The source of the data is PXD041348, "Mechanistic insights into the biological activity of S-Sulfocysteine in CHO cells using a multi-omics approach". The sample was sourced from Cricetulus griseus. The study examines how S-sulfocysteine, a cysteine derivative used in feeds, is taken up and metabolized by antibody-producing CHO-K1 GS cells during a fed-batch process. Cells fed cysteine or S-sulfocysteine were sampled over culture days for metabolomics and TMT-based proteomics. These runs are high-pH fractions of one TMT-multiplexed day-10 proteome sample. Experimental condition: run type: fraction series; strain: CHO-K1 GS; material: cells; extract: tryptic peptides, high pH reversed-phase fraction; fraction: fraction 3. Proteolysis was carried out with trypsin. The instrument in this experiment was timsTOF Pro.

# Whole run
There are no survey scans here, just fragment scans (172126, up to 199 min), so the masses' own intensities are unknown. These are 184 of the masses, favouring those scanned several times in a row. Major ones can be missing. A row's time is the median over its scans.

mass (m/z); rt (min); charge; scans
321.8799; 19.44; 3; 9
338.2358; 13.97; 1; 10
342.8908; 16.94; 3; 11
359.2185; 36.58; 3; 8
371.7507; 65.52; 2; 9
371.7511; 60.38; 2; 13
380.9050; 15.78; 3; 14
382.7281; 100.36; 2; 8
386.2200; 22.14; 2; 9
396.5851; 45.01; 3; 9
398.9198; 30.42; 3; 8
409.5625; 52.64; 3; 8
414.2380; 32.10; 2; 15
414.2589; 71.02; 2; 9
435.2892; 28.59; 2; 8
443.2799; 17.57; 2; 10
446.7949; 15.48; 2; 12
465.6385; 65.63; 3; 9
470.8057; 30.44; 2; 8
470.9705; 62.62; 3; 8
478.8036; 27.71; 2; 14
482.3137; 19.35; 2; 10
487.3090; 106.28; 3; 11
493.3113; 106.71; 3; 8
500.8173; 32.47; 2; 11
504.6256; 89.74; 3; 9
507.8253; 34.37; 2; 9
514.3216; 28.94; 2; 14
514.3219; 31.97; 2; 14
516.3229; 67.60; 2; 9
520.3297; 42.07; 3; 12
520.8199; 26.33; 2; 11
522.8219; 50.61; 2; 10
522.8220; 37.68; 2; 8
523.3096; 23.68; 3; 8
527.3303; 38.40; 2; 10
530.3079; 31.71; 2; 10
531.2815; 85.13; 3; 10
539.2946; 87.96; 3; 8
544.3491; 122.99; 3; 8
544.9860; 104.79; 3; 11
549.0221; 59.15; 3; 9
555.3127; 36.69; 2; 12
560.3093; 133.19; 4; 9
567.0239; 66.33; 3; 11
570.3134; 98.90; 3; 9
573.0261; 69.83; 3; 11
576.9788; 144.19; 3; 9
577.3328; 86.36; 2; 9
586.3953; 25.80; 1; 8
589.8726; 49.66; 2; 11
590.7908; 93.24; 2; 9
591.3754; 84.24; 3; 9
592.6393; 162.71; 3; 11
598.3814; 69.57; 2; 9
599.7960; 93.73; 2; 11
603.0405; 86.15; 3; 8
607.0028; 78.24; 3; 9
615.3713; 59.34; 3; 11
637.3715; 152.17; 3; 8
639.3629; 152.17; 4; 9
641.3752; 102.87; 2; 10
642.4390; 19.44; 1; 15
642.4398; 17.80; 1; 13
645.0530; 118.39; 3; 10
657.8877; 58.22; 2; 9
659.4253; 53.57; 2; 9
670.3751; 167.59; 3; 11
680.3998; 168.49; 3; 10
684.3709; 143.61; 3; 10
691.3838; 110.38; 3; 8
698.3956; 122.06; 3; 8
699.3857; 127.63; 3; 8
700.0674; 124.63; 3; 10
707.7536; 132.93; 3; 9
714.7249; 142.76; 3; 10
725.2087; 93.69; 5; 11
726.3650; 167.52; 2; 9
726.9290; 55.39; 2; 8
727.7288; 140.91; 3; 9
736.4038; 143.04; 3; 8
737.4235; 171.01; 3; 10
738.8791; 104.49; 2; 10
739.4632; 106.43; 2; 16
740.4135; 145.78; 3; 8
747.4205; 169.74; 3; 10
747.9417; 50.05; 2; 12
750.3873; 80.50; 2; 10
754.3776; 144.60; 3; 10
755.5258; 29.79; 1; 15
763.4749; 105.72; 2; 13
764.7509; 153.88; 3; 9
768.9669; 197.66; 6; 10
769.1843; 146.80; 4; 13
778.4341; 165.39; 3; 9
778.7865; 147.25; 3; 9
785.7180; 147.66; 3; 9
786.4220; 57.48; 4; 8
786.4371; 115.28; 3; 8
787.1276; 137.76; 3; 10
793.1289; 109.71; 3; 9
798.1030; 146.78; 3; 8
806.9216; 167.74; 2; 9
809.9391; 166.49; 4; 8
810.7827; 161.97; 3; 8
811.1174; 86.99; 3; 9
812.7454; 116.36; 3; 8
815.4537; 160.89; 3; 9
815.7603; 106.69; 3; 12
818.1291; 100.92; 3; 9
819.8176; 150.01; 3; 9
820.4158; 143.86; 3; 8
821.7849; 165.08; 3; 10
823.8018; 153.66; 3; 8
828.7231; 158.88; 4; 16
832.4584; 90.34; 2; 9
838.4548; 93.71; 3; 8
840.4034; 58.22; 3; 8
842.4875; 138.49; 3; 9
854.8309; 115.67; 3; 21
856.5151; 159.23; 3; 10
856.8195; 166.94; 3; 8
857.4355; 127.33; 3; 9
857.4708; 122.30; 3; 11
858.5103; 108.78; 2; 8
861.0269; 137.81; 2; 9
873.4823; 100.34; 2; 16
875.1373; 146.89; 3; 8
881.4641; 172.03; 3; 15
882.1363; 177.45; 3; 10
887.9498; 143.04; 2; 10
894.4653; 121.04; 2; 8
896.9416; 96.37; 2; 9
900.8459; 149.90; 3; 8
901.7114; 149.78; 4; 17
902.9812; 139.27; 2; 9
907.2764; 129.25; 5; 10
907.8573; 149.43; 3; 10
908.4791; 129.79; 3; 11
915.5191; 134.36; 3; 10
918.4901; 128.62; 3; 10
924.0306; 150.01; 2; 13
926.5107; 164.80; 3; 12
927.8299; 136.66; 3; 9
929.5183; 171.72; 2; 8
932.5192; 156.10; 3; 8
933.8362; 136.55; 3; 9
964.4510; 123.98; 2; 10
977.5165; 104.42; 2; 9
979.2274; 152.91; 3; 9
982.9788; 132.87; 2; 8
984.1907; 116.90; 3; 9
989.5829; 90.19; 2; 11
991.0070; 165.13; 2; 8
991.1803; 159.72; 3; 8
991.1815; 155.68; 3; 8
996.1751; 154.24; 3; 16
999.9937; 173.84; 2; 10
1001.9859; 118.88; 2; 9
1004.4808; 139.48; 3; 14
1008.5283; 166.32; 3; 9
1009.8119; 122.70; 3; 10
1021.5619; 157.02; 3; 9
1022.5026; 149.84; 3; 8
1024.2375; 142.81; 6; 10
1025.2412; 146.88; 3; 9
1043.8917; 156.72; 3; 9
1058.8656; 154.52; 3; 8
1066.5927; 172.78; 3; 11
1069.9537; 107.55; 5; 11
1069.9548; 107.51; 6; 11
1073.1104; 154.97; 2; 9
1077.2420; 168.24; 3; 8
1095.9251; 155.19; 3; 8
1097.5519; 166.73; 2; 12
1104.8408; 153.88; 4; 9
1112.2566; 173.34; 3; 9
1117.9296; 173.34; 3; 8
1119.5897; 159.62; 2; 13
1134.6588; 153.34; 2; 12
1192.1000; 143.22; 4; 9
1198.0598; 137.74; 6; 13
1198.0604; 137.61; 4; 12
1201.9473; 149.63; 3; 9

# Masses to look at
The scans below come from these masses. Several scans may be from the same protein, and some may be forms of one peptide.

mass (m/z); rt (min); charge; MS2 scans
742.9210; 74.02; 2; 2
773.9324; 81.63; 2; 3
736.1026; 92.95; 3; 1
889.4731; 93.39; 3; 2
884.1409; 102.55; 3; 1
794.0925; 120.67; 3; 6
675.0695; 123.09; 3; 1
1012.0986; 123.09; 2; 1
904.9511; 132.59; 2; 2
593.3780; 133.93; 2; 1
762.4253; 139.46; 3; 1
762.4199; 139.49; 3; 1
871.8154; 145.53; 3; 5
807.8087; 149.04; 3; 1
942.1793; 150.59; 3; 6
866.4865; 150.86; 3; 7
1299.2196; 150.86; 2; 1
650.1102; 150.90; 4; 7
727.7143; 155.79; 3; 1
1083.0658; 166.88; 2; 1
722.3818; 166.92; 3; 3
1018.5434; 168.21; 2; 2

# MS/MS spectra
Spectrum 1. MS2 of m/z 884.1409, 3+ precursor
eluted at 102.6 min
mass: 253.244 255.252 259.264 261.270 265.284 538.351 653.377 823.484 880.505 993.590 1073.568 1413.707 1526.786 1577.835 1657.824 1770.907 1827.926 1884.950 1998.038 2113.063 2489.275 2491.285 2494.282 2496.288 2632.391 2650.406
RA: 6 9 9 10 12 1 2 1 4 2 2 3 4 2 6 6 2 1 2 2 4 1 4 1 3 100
Best match: (+304.21)-NRDPTGQPGGELMLGGIDSK(+304.21) - fairly confident, 90%
Source protein: Cathepsin D (Ctsd, G3I4W7)
Peaks accounted for: 538.351 (y2), 653.377 (y3), 823.484 (y5), 880.505 (y6), 993.590 (y7), 1073.568 (b7), 1413.707 (b11), 1526.786 (b12), 1657.824 (b13), 1770.907 (b14), 1827.926 (b15), 1884.950 (b16), 1998.038 (b17), 2113.063 (b18), 2650.406 (p)

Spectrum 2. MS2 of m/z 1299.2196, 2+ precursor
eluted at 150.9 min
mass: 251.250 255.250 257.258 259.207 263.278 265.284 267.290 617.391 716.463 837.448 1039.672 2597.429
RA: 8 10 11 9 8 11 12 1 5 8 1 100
Best match: (+304.21)-AIGAVPLIQGEYMIPC(+57.02)EK(+304.21) - tentative, 60%; something else - tentative, 40%
Source protein: Cathepsin D (Ctsd, G3I4W7), if the peptide is right
Peaks accounted for: 617.391 (b4), 716.463 (b5), 837.448 (y4), 1039.672 (b8), 2597.429 (p)

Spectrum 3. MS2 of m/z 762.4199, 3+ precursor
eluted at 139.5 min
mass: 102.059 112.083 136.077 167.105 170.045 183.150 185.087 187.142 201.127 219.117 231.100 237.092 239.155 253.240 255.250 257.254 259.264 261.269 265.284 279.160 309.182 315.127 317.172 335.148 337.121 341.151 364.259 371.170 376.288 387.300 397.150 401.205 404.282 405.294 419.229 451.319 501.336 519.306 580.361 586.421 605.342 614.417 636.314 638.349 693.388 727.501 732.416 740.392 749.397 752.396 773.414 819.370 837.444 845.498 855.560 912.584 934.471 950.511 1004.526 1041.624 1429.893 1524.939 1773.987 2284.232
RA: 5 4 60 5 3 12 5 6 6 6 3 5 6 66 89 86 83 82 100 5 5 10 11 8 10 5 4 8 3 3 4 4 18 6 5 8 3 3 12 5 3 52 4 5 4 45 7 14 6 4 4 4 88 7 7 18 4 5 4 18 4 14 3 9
Best match: (+304.21)-VPLIQGEYMIPC(+57.02)EK(+304.21) - confident, 99%
Source protein: Cathepsin D (Ctsd, G3I4W7)
Peaks accounted for: 136.077 (imm Y), 315.127 (internal QGE), 376.288 (a1), 404.282 (b1), 419.229 (y4^2+), 451.319 (y1), 501.336 (b2), 580.361 (y2), 586.421 (a3), 614.417 (b3), 638.349 (internal PLIQGE), 727.501 (b4), 740.392 (y3), 837.444 (y4), 855.560 (b5), 912.584 (b6), 1041.624 (b7)

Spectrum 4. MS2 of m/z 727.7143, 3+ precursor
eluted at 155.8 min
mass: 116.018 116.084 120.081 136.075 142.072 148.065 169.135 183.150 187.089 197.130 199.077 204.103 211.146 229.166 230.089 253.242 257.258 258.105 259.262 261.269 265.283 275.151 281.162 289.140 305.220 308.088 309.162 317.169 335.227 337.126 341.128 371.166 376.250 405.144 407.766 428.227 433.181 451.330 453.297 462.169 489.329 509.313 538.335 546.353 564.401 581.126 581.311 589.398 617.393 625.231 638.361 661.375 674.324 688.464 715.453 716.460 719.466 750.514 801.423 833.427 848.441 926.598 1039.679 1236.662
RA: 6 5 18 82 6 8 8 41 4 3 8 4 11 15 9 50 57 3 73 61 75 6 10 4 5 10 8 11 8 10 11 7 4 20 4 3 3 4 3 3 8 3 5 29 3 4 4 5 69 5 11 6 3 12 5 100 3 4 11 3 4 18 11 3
Best match: (+304.21)-AIGAVPLIQGEYM(+15.99)IPC(+57.02)E - confident, 99%
Source protein: Cathepsin D (Ctsd, G3I4W7)
Peaks accounted for: 136.075 (imm Y), 308.088 (y2), 376.250 (b1), 405.144 (y3), 489.329 (b2), 546.353 (b3), 589.398 (a4), 617.393 (b4), 688.464 (a5), 716.460 (b5), 926.598 (b7), 1039.679 (b8)

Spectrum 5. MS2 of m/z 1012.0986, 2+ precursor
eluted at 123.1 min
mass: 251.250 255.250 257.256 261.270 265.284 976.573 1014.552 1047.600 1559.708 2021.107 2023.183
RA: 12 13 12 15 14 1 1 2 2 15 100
Best match: (+304.21)-TGTSLLVGPVDEVK(+304.21) - tentative, 60%; something else - tentative, 40%
Source protein: Cathepsin D (Ctsd, G3I4W7), if the peptide is right
Peaks accounted for: 1047.600 (y7), 2023.183 (p)

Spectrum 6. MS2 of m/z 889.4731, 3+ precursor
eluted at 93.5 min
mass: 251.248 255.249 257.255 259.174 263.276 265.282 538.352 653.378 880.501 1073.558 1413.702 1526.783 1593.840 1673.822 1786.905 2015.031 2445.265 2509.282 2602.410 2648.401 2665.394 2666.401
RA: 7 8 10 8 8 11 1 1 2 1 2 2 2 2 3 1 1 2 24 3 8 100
Relative to scan 1, the neutral mass is about 16.00 Da heavier. Recurring here: scan 1's b7, b11, b12, y2, y3 and y6. Moved by the same mass: scan 1's b13 to 1673.822, b14 to 1786.905.
Best match: (+304.21)-NRDPTGQPGGELM(+15.99)LGGIDSK(+304.21) - fairly confident, 90%
Source protein: Cathepsin D (Ctsd, G3I4W7)
Peaks accounted for: 538.352 (y2), 653.378 (y3), 880.501 (y6), 1073.558 (b7), 1413.702 (b11), 1526.783 (b12), 1593.840 (y13), 1673.822 (b13), 1786.905 (b14), 2666.401 (p)

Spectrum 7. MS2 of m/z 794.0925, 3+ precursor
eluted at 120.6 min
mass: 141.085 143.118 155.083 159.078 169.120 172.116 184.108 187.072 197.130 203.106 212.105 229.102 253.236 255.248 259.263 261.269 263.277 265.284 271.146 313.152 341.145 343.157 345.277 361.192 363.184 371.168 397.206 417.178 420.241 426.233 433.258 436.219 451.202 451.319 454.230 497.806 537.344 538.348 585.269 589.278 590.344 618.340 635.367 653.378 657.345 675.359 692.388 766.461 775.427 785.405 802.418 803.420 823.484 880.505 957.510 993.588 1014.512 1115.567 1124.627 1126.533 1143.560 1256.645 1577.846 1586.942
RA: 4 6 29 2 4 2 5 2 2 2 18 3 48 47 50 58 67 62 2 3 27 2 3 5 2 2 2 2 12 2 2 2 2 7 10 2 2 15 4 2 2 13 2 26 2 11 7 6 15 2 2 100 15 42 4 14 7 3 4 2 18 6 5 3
Against scan 1, this peptide measures about 270.15 Da lighter. The peaks in common include scan 1's y2, y3, y5, y6 and y7. Shifted by that mass: scan 1's b7 to 803.420 (b5 here), b11 to 1143.560 (b9 here), b12 to 1256.645 (b10 here).
Best match: (+304.21)-DPTGQPGGELMLGGIDSK(+304.21) - confident, 99%
Source protein: Cathepsin D (Ctsd, G3I4W7)
Peaks accounted for: 341.145 (internal PGGE), 420.241 (b1), 451.319 (y1), 454.230 (internal PGGEL), 538.348 (y2), 585.269 (internal PGGELM), 590.344 (a3), 618.340 (b3), 635.367 (y3-H2O), 653.378 (y3), 657.345 (b4-H2O), 675.359 (b4), 766.461 (y4), 775.427 (a5), 785.405 (b5-H2O), 803.420 (b5), 823.484 (y5), 880.505 (y6), 993.588 (y7), 1014.512 (b8), 1115.567 (a9), 1124.627 (y8), 1126.533 (b9-NH3), 1143.560 (b9), 1256.645 (b10), 1577.846 (y13)

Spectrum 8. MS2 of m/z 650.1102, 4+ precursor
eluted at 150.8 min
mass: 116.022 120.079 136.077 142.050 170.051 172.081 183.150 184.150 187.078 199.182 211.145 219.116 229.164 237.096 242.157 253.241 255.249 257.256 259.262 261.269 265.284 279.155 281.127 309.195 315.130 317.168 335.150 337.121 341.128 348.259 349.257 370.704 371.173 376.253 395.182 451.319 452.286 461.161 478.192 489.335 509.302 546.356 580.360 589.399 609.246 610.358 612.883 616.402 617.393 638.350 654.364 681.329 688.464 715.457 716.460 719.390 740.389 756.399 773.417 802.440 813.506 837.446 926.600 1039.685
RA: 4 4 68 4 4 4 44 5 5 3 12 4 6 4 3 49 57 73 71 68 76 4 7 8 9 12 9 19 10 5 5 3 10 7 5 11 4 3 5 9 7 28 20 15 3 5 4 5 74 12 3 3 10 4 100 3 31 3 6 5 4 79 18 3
Compared with scan 3, this peptide measures about 312.17 Da heavier. Shared peaks include scan 3's y1, y2, y3 and y4. Moved by the same mass: scan 3's b1 to 716.460 (b5 here), b2 to 813.506 (b6 here), b3 to 926.600 (b7 here), b4 to 1039.685 (b8 here).
Best match: (+304.21)-AIGAVPLIQGEYMIPC(+57.02)EK(+304.21) - confident, 99%
Source protein: Cathepsin D (Ctsd, G3I4W7)
Peaks accounted for: 136.077 (imm Y), 315.130 (internal QGE), 348.259 (a1), 370.704 (y3^2+), 371.173 (internal IPC(+57.02)), 376.253 (b1), 451.319 (y1), 452.286 (internal PLIQ), 478.192 (internal QGEY), 489.335 (b2), 546.356 (b3), 580.360 (y2), 589.399 (a4), 617.393 (b4), 638.350 (internal PLIQGE), 688.464 (a5), 716.460 (b5), 740.389 (y3), 813.506 (b6), 837.446 (y4), 926.600 (b7), 1039.685 (b8)

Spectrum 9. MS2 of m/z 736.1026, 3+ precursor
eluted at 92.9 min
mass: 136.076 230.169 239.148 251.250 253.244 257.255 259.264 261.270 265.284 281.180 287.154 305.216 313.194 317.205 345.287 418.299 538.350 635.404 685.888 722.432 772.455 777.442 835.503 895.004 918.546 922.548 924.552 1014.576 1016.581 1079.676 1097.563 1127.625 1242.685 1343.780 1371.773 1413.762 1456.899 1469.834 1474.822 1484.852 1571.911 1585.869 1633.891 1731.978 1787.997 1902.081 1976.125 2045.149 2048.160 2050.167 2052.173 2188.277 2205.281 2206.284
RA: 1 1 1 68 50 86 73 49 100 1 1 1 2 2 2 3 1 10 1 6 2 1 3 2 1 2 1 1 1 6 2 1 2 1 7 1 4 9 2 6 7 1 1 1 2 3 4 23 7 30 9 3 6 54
Best match: (+304.21)-LGGK(+304.21)DYELSPSK(+304.21) - fairly confident, 90%
Source protein: Cathepsin D (Ctsd, G3I4W7)
Peaks accounted for: 136.076 (imm Y), 305.216 (tag ion), 418.299 (b1), 538.350 (y2), 635.404 (y3), 722.432 (y4), 777.442 (b9-H2O^2+), 895.004 (y11^2+), 1079.676 (b5), 1127.625 (y7), 1343.780 (a7), 1371.773 (b7), 1484.852 (b8), 1571.911 (b9), 1731.978 (y10), 2206.284 (p)

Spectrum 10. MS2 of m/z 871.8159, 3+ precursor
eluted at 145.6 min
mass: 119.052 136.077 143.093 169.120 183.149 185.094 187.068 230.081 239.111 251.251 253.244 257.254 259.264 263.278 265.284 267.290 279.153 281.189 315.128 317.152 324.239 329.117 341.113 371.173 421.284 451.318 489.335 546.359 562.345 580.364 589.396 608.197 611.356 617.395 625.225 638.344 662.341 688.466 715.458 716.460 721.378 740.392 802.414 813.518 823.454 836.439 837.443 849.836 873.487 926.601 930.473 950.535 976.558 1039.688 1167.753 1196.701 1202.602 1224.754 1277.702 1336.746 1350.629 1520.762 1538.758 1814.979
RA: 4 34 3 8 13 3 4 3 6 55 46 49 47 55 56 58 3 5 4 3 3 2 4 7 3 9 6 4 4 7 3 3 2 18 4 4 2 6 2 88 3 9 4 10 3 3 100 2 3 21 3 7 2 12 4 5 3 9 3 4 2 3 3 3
Against scan 8, the neutral mass is about 16.01 Da heavier. Shared peaks include scan 8's b5, b6, b7, b8, y1, y2, y3 and y4.
Best match: (+304.21)-AIGAVPLIQGEYM(+15.99)IPC(+57.02)EK(+304.21) - confident, 99%
Source protein: Cathepsin D (Ctsd, G3I4W7)
Peaks accounted for: 136.077 (imm Y), 315.128 (internal QGE), 371.173 (internal IPC(+57.02)), 451.318 (y1), 489.335 (b2), 546.359 (b3), 562.345 (y2-H2O), 580.364 (y2), 589.396 (a4), 617.395 (b4), 688.466 (a5), 716.460 (b5), 740.392 (y3), 813.518 (b6), 837.443 (y4), 926.601 (b7), 950.535 (y5), 1039.688 (b8), 1167.753 (b9), 1224.754 (b10)

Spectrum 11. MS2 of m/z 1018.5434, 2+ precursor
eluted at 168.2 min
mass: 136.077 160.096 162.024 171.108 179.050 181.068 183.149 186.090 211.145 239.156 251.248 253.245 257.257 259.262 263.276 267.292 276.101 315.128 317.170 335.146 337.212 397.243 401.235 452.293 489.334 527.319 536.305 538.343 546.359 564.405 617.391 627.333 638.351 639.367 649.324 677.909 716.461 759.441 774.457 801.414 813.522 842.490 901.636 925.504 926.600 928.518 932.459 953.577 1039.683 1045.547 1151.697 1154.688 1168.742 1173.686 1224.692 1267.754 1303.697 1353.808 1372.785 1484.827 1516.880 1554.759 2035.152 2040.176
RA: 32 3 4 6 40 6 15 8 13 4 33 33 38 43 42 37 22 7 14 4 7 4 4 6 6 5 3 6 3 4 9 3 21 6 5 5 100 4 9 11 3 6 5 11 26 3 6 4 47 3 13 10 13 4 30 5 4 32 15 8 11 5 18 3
Relative to scan 8, the neutral mass is about 561.34 Da lighter. The peaks in common include that scan's b2, b3, b4, b5, b6, b7 and b8. Moved by the same mass: that scan's y3 to 179.050 (y1 here), y4 to 276.101 (y2 here).
Best match: (+304.21)-AIGAVPLIQGEYMIPC(+57.02) - confident, 99%
Source protein: Cathepsin D (Ctsd, G3I4W7)
Peaks accounted for: 136.077 (imm Y), 179.050 (y1), 276.101 (y2), 315.128 (internal QGE), 489.334 (b2), 546.359 (b3), 617.391 (b4), 638.351 (internal PLIQGE), 716.461 (b5), 813.522 (b6), 926.600 (b7), 1039.683 (b8), 1353.808 (b11), 1516.880 (b12)

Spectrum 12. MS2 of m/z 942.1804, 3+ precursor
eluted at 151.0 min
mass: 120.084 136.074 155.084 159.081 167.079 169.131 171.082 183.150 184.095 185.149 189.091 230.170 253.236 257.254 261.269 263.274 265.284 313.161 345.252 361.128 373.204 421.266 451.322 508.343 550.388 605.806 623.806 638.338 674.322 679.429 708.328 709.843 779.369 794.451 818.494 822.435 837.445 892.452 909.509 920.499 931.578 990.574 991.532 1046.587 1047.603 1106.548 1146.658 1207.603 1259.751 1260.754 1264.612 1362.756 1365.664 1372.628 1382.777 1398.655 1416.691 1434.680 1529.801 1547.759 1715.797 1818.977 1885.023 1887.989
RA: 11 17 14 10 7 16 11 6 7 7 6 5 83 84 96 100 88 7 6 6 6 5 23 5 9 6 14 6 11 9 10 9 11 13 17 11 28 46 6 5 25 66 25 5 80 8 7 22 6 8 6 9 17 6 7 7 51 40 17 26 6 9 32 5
Best match: (+304.21)-GGC(+57.02)EAIVDTGTSLLVGPVDEVK(+304.21) - confident, 99%
Source protein: Cathepsin D (Ctsd, G3I4W7)
Peaks accounted for: 451.322 (y1), 550.388 (y2), 679.429 (y3), 708.328 (b4), 779.369 (b5), 794.451 (y4), 892.452 (b6), 990.574 (y6), 991.532 (b7), 1047.603 (y7), 1106.548 (b8), 1146.658 (y8), 1207.603 (b9), 1259.751 (y9), 1260.754 (y9 13C), 1264.612 (b10), 1365.664 (b11), 1434.680 (b12-H2O), 1547.759 (b13-H2O)

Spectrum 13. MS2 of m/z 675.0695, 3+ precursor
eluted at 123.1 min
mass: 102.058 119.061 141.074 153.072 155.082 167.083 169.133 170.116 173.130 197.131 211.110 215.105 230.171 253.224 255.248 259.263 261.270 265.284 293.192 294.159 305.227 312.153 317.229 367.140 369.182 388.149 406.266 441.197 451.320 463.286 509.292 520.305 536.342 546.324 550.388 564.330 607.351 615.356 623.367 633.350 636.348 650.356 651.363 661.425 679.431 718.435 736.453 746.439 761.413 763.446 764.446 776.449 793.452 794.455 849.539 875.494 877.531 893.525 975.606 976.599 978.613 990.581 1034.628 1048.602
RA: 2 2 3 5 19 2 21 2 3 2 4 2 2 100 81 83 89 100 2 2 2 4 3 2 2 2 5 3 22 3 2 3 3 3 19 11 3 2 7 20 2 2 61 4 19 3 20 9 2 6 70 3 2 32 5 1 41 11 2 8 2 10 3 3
Relative to scan 12, this peptide measures about 801.33 Da lighter. The peaks in common include that scan's y1, y2, y3, y4 and y6. Moved by the same mass: that scan's b9 to 406.266 (b1 here), b10 to 463.286 (b2 here), b11 to 564.330 (b3 here).
Best match: (+304.21)-TGTSLLVGPVDEVK(+304.21) - confident, 99%
Source protein: Cathepsin D (Ctsd, G3I4W7)
Peaks accounted for: 312.153 (internal PVD), 406.266 (b1), 441.197 (internal PVDE), 451.320 (y1), 463.286 (b2), 546.324 (b3-H2O), 550.388 (y2), 564.330 (b3), 623.367 (a4), 633.350 (b4-H2O), 651.363 (b4), 661.425 (y3-H2O), 679.431 (y3), 736.453 (a5), 746.439 (b5-H2O), 764.446 (b5), 776.449 (y4-H2O), 794.455 (y4), 849.539 (a6), 877.531 (b6), 893.525 (y5), 976.599 (b7), 990.581 (y6)

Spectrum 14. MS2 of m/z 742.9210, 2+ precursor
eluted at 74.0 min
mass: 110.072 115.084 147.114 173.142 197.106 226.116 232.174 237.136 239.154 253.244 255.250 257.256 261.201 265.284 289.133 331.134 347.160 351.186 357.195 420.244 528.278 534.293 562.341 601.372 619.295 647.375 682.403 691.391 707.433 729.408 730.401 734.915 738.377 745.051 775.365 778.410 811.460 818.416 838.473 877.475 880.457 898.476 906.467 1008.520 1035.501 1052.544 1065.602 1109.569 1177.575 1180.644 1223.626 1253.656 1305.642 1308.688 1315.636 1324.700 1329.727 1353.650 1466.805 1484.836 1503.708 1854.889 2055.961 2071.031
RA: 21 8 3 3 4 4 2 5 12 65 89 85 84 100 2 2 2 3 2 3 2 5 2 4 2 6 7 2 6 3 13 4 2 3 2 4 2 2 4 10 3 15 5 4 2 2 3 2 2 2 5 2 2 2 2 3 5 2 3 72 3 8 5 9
Best match: (+304.21)-DNLMQQK(+304.21) - tentative, 50%; something else - tentative, 50%
Source protein: Cathepsin D (Ctsd, G3I4W7), if the peptide is right
Peaks accounted for: 420.244 (b1), 534.293 (b2), 562.341 (y2-NH3), 647.375 (b3), 707.433 (y3), 778.410 (b4), 838.473 (y4), 906.467 (b5), 1065.602 (y6), 1484.836 (p)

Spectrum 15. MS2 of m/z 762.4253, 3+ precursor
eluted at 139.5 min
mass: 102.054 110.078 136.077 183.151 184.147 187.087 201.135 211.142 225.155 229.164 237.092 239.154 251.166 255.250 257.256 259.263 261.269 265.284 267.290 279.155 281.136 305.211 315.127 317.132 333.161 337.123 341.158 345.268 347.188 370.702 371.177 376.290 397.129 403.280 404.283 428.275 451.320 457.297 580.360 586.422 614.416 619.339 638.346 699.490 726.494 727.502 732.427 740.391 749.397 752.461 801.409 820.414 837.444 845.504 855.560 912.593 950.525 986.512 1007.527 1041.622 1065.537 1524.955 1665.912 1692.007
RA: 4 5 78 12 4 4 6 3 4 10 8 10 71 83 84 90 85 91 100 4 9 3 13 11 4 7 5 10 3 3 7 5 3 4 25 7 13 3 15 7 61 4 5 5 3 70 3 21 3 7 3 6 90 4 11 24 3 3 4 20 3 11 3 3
The same precursor as scan 3 and at about the same time. Shared peaks include that scan's b4, b5, b6, b7, y1, y2, y3 and y4.
Best match: (+304.21)-VPLIQGEYMIPC(+57.02)EK(+304.21) - confident, 99%
Source protein: Cathepsin D (Ctsd, G3I4W7)
Peaks accounted for: 102.054 (imm E), 136.077 (imm Y), 305.211 (tag ion), 315.127 (internal QGE), 370.702 (y3^2+), 371.177 (internal IPC(+57.02)), 376.290 (a1), 404.283 (b1), 451.320 (y1), 580.360 (y2), 586.422 (a3), 614.416 (b3), 638.346 (internal PLIQGE), 727.502 (b4), 740.391 (y3), 820.414 (y4-NH3), 837.444 (y4), 855.560 (b5), 912.593 (b6), 950.525 (y5), 1041.622 (b7)

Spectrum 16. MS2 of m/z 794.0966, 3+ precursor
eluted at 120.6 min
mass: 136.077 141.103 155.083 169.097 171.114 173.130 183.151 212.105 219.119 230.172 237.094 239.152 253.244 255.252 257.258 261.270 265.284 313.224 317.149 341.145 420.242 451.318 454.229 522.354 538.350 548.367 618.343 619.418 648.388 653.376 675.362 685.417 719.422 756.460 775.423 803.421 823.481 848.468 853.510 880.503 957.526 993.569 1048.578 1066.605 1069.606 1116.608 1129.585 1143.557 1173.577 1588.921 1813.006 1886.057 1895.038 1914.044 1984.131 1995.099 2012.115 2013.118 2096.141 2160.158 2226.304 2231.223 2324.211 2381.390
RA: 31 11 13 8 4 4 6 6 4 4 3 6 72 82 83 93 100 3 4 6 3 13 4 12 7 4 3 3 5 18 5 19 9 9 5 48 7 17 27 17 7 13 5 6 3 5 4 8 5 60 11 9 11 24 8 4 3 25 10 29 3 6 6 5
Same precursor as scan 7 and at about the same time. Recurring here: scan 7's b4, b5, b9, y1, y2, y3, y5 and y6.
Best match: (+304.21)-DPTGQPGGELMLGGIDSK(+304.21) - fairly confident, 90%
Source protein: Cathepsin D (Ctsd, G3I4W7)
Peaks accounted for: 420.242 (b1), 451.318 (y1), 538.350 (y2), 618.343 (b3), 653.376 (y3), 675.362 (b4), 775.423 (a5), 803.421 (b5), 823.481 (y5), 880.503 (y6), 1143.557 (b9)

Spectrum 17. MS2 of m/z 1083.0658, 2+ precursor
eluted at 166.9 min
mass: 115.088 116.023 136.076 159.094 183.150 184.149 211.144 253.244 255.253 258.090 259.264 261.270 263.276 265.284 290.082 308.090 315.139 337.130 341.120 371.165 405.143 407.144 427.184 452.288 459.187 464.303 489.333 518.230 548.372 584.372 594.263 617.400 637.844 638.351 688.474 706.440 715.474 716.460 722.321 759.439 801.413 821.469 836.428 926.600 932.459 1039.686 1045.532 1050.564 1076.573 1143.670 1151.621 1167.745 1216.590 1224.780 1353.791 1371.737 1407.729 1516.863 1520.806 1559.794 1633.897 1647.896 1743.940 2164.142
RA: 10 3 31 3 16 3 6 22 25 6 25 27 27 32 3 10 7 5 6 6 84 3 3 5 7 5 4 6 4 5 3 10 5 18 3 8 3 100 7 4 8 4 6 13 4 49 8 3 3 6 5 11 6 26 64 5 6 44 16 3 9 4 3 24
Relative to scan 4, the neutral mass is about 16.00 Da lighter. The peaks in common include scan 4's b2, b4, b5, b7, b8, y2 and y3.
Best match: (+304.21)-AIGAVPLIQGEYMIPC(+57.02)E - confident, 99%
Source protein: Cathepsin D (Ctsd, G3I4W7)
Peaks accounted for: 136.076 (imm Y), 183.150 (internal PL-CO), 211.144 (internal PL), 258.090 (internal PC(+57.02)), 290.082 (y2-H2O), 308.090 (y2), 405.143 (y3), 452.288 (internal PLIQ), 489.333 (b2), 518.230 (y4), 617.400 (b4), 638.351 (internal PLIQGE), 716.460 (b5), 926.600 (b7), 1039.686 (b8), 1167.745 (b9), 1224.780 (b10), 1353.791 (b11), 1516.863 (b12), 1647.896 (b13), 1743.940 (b14-NH3)

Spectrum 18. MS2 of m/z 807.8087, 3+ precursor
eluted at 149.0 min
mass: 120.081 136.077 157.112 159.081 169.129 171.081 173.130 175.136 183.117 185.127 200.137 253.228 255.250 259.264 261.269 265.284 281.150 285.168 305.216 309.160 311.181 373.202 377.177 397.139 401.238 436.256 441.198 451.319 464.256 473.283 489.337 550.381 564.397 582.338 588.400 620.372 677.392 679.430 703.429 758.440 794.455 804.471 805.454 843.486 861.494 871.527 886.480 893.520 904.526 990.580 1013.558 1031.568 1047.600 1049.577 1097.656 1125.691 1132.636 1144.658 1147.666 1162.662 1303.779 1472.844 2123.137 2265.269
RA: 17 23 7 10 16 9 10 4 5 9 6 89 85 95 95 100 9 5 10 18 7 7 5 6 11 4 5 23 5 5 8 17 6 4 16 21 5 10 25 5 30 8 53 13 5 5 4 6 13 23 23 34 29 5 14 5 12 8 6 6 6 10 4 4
Against scan 13, the neutral mass is about 398.22 Da heavier. The peaks in common include scan 13's y1, y2, y3, y4, y5 and y6. Moved by the same mass: scan 13's b1 to 804.471 (b5 here), b2 to 861.494 (b6 here), b4 to 1049.577 (b8 here), b5 to 1162.662 (b9 here).
Best match: (+304.21)-AIVDTGTSLLVGPVDEVK(+304.21) - confident, 99%
Source protein: Cathepsin D (Ctsd, G3I4W7)
Peaks accounted for: 305.216 (tag ion), 441.198 (internal PVDE), 451.319 (y1), 489.337 (b2), 550.381 (y2), 588.400 (b3), 679.430 (y3), 703.429 (b4), 794.455 (y4), 804.471 (b5), 843.486 (b6-H2O), 861.494 (b6), 893.520 (y5), 990.580 (y6), 1031.568 (b8-H2O), 1047.600 (y7), 1049.577 (b8), 1144.658 (b9-H2O), 1162.662 (b9)

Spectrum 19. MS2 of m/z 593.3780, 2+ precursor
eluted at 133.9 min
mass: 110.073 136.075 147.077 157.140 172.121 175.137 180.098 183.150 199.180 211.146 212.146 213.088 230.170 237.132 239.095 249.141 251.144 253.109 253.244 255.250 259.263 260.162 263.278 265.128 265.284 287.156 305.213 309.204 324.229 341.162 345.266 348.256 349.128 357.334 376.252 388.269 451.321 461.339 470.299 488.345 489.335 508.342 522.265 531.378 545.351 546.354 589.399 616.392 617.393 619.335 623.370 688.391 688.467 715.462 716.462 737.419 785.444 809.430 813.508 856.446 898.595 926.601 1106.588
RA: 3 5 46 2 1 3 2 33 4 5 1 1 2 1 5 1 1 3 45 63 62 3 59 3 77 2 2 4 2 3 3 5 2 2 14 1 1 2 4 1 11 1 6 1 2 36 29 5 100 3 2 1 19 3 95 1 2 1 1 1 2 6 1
Compared with scan 11, this peptide measures about 850.33 Da lighter. Shared peaks include that scan's b2, b3, b4, b5, b6 and b7.
Best match: (+304.21)-AIGAVPLIQ - confident, 99%
Source protein: Cathepsin D (Ctsd, G3I4W7)
Peaks accounted for: 147.077 (y1), 183.150 (internal PL-CO), 211.146 (internal PL), 260.162 (y2), 305.213 (tag ion), 324.229 (internal PLI), 348.256 (a1), 376.252 (b1), 461.339 (a2), 470.299 (y4), 489.335 (b2), 546.354 (b3), 589.399 (a4), 617.393 (b4), 623.370 (y6-NH3), 688.467 (a5), 716.462 (b5), 813.508 (b6), 926.601 (b7)

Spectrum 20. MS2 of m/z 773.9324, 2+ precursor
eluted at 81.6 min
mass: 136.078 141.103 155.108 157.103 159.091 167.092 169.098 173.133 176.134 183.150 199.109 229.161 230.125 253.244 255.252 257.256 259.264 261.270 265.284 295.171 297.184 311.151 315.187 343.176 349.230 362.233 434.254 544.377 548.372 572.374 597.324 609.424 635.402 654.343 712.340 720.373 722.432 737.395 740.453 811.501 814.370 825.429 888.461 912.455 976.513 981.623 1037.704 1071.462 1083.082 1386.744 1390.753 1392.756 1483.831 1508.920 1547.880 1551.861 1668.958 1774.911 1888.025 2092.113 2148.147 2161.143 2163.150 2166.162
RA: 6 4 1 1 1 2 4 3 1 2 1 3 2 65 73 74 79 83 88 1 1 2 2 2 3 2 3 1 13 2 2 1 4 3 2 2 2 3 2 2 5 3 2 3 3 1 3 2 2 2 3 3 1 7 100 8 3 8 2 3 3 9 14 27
Against scan 9, this peptide measures about 659.44 Da lighter. Recurring here: scan 9's y3 and y4. Shifted by that mass: scan 9's b7 to 712.340 (b3 here), b8 to 825.429 (b4 here), b9 to 912.455 (b5 here).
Best match: (+304.21)-DYELSPSK(+304.21) - fairly confident, 85%; (+304.21)-DYELSSPK(+304.21) - doubtful, 5%
These differ by one swap of neighbours.
Source protein: Cathepsin D (Ctsd, G3I4W7)
Fragments explained for the first candidate: 136.078 (imm Y), 635.402 (y3), 712.340 (b3), 722.432 (y4), 825.429 (b4), 912.455 (b5)

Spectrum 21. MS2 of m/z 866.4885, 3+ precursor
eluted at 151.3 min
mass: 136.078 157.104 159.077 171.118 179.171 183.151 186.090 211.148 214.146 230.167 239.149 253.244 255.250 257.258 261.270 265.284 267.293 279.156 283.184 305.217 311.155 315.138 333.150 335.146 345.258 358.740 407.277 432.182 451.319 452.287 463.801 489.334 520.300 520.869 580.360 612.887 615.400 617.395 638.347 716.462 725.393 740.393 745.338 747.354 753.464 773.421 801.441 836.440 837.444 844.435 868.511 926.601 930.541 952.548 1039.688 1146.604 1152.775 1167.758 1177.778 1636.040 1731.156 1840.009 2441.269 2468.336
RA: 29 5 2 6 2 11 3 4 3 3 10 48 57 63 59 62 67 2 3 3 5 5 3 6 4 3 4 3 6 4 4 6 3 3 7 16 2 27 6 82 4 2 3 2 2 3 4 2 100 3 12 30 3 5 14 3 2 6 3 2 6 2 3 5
Same neutral mass as scan 8, in a different charge state and at about the same time. Shared peaks include scan 8's b4, b5, b7, b8, y1, y2, y3 and y4.
Best match: (+304.21)-AIGAVPLIQGEYMIPC(+57.02)EK(+304.21) - fairly confident, 90%
Source protein: Cathepsin D (Ctsd, G3I4W7)
Peaks accounted for: 136.078 (imm Y), 305.217 (tag ion), 451.319 (y1), 452.287 (internal PLIQ), 489.334 (b2), 580.360 (y2), 617.395 (b4), 638.347 (internal PLIQGE), 716.462 (b5), 740.393 (y3), 837.444 (y4), 926.601 (b7), 1039.688 (b8), 1167.758 (b9)

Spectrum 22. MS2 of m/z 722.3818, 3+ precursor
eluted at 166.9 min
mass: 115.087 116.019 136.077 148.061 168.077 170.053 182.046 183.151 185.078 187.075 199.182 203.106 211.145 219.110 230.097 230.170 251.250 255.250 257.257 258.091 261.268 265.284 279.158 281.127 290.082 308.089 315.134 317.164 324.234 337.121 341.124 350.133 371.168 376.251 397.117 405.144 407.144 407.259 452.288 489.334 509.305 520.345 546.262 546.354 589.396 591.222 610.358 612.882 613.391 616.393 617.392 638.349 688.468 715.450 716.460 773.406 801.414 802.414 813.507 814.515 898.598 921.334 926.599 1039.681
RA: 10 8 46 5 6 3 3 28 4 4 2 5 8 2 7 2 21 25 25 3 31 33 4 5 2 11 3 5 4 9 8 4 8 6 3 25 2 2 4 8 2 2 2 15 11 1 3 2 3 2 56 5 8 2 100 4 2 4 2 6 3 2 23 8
Same neutral mass as scan 17, in a different charge state and at about the same time. The peaks in common include scan 17's b2, b4, b5, b7, b8, y2 and y3.
Best match: (+304.21)-AIGAVPLIQGEYMIPC(+57.02)E - confident, 99%
Source protein: Cathepsin D (Ctsd, G3I4W7)
Peaks accounted for: 136.077 (imm Y), 148.061 (y1), 211.145 (internal PL), 230.097 (internal PC(+57.02)-CO), 258.091 (internal PC(+57.02)), 290.082 (y2-H2O), 308.089 (y2), 350.133 (internal GEY), 376.251 (b1), 405.144 (y3), 452.288 (internal PLIQ), 489.334 (b2), 509.305 (internal PLIQG), 546.354 (b3), 589.396 (a4), 617.392 (b4), 638.349 (internal PLIQGE), 688.468 (a5), 716.460 (b5), 813.507 (b6), 898.598 (a7), 926.599 (b7), 1039.681 (b8)

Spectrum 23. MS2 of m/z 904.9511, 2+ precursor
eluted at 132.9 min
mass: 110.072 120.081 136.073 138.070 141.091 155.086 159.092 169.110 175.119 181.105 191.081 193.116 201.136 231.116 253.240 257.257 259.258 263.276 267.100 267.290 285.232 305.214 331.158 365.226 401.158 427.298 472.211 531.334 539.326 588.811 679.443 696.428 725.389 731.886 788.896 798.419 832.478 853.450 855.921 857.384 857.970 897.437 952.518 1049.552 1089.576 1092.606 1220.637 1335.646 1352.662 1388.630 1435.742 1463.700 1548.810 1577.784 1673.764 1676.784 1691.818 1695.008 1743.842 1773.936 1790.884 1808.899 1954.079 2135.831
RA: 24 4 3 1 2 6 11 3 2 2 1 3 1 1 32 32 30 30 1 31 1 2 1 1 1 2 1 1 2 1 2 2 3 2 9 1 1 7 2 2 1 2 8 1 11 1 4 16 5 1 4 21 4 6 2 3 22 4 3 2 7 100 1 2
Best match: (+304.21)-AYWQVHMDQLDV - confident, 99%
Source protein: Cathepsin D (Ctsd, G3I4W7)
Peaks accounted for: 110.072 (imm H), 136.073 (imm Y), 159.092 (imm W), 305.214 (tag ion), 725.389 (b3), 788.896 (b10^2+), 853.450 (b4), 857.384 (y7), 952.518 (b5), 1089.576 (b6), 1335.646 (b8), 1463.700 (b9), 1691.818 (b11), 1808.899 (p)

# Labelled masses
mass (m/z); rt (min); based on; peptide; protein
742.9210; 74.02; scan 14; (+304.21)-DNLMQQK(+304.21) (uncertain); Ctsd, if the peptide is right
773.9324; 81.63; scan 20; (+304.21)-DYELSPSK(+304.21); Ctsd
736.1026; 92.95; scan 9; (+304.21)-LGGK(+304.21)DYELSPSK(+304.21); Ctsd
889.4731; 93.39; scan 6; (+304.21)-NRDPTGQPGGELM(+15.99)LGGIDSK(+304.21); Ctsd
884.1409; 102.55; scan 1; (+304.21)-NRDPTGQPGGELMLGGIDSK(+304.21); Ctsd
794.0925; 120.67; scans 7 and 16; (+304.21)-DPTGQPGGELMLGGIDSK(+304.21); Ctsd
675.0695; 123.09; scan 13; (+304.21)-TGTSLLVGPVDEVK(+304.21); Ctsd
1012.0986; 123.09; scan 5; (+304.21)-TGTSLLVGPVDEVK(+304.21) (uncertain); Ctsd, if the peptide is right
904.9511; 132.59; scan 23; (+304.21)-AYWQVHMDQLDV; Ctsd
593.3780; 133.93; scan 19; (+304.21)-AIGAVPLIQ; Ctsd
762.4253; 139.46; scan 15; (+304.21)-VPLIQGEYMIPC(+57.02)EK(+304.21); Ctsd
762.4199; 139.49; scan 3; (+304.21)-VPLIQGEYMIPC(+57.02)EK(+304.21); Ctsd
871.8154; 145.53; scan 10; (+304.21)-AIGAVPLIQGEYM(+15.99)IPC(+57.02)EK(+304.21); Ctsd
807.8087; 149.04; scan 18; (+304.21)-AIVDTGTSLLVGPVDEVK(+304.21); Ctsd
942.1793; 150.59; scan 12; (+304.21)-GGC(+57.02)EAIVDTGTSLLVGPVDEVK(+304.21); Ctsd
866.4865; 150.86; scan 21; (+304.21)-AIGAVPLIQGEYMIPC(+57.02)EK(+304.21); Ctsd
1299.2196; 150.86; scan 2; (+304.21)-AIGAVPLIQGEYMIPC(+57.02)EK(+304.21) (uncertain); Ctsd, if the peptide is right
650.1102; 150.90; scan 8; (+304.21)-AIGAVPLIQGEYMIPC(+57.02)EK(+304.21); Ctsd
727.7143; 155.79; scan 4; (+304.21)-AIGAVPLIQGEYM(+15.99)IPC(+57.02)E; Ctsd
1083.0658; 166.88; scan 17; (+304.21)-AIGAVPLIQGEYMIPC(+57.02)E; Ctsd
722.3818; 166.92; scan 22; (+304.21)-AIGAVPLIQGEYMIPC(+57.02)E; Ctsd
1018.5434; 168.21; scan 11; (+304.21)-AIGAVPLIQGEYMIPC(+57.02); Ctsd

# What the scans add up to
- Scans 1, 3, 4, 6, 7, 8, 9, 10, 11, 12, 13, 15, 16, 17, 18, 19, 20, 21, 22 and 23: 13 peptides of Cathepsin D (Ctsd, G3I4W7). These scans cover residues 230-249, 264-275, 284-305, 310-327 and 338-349 of its 408 residues. Scans 2, 5 and 14 may belong here too.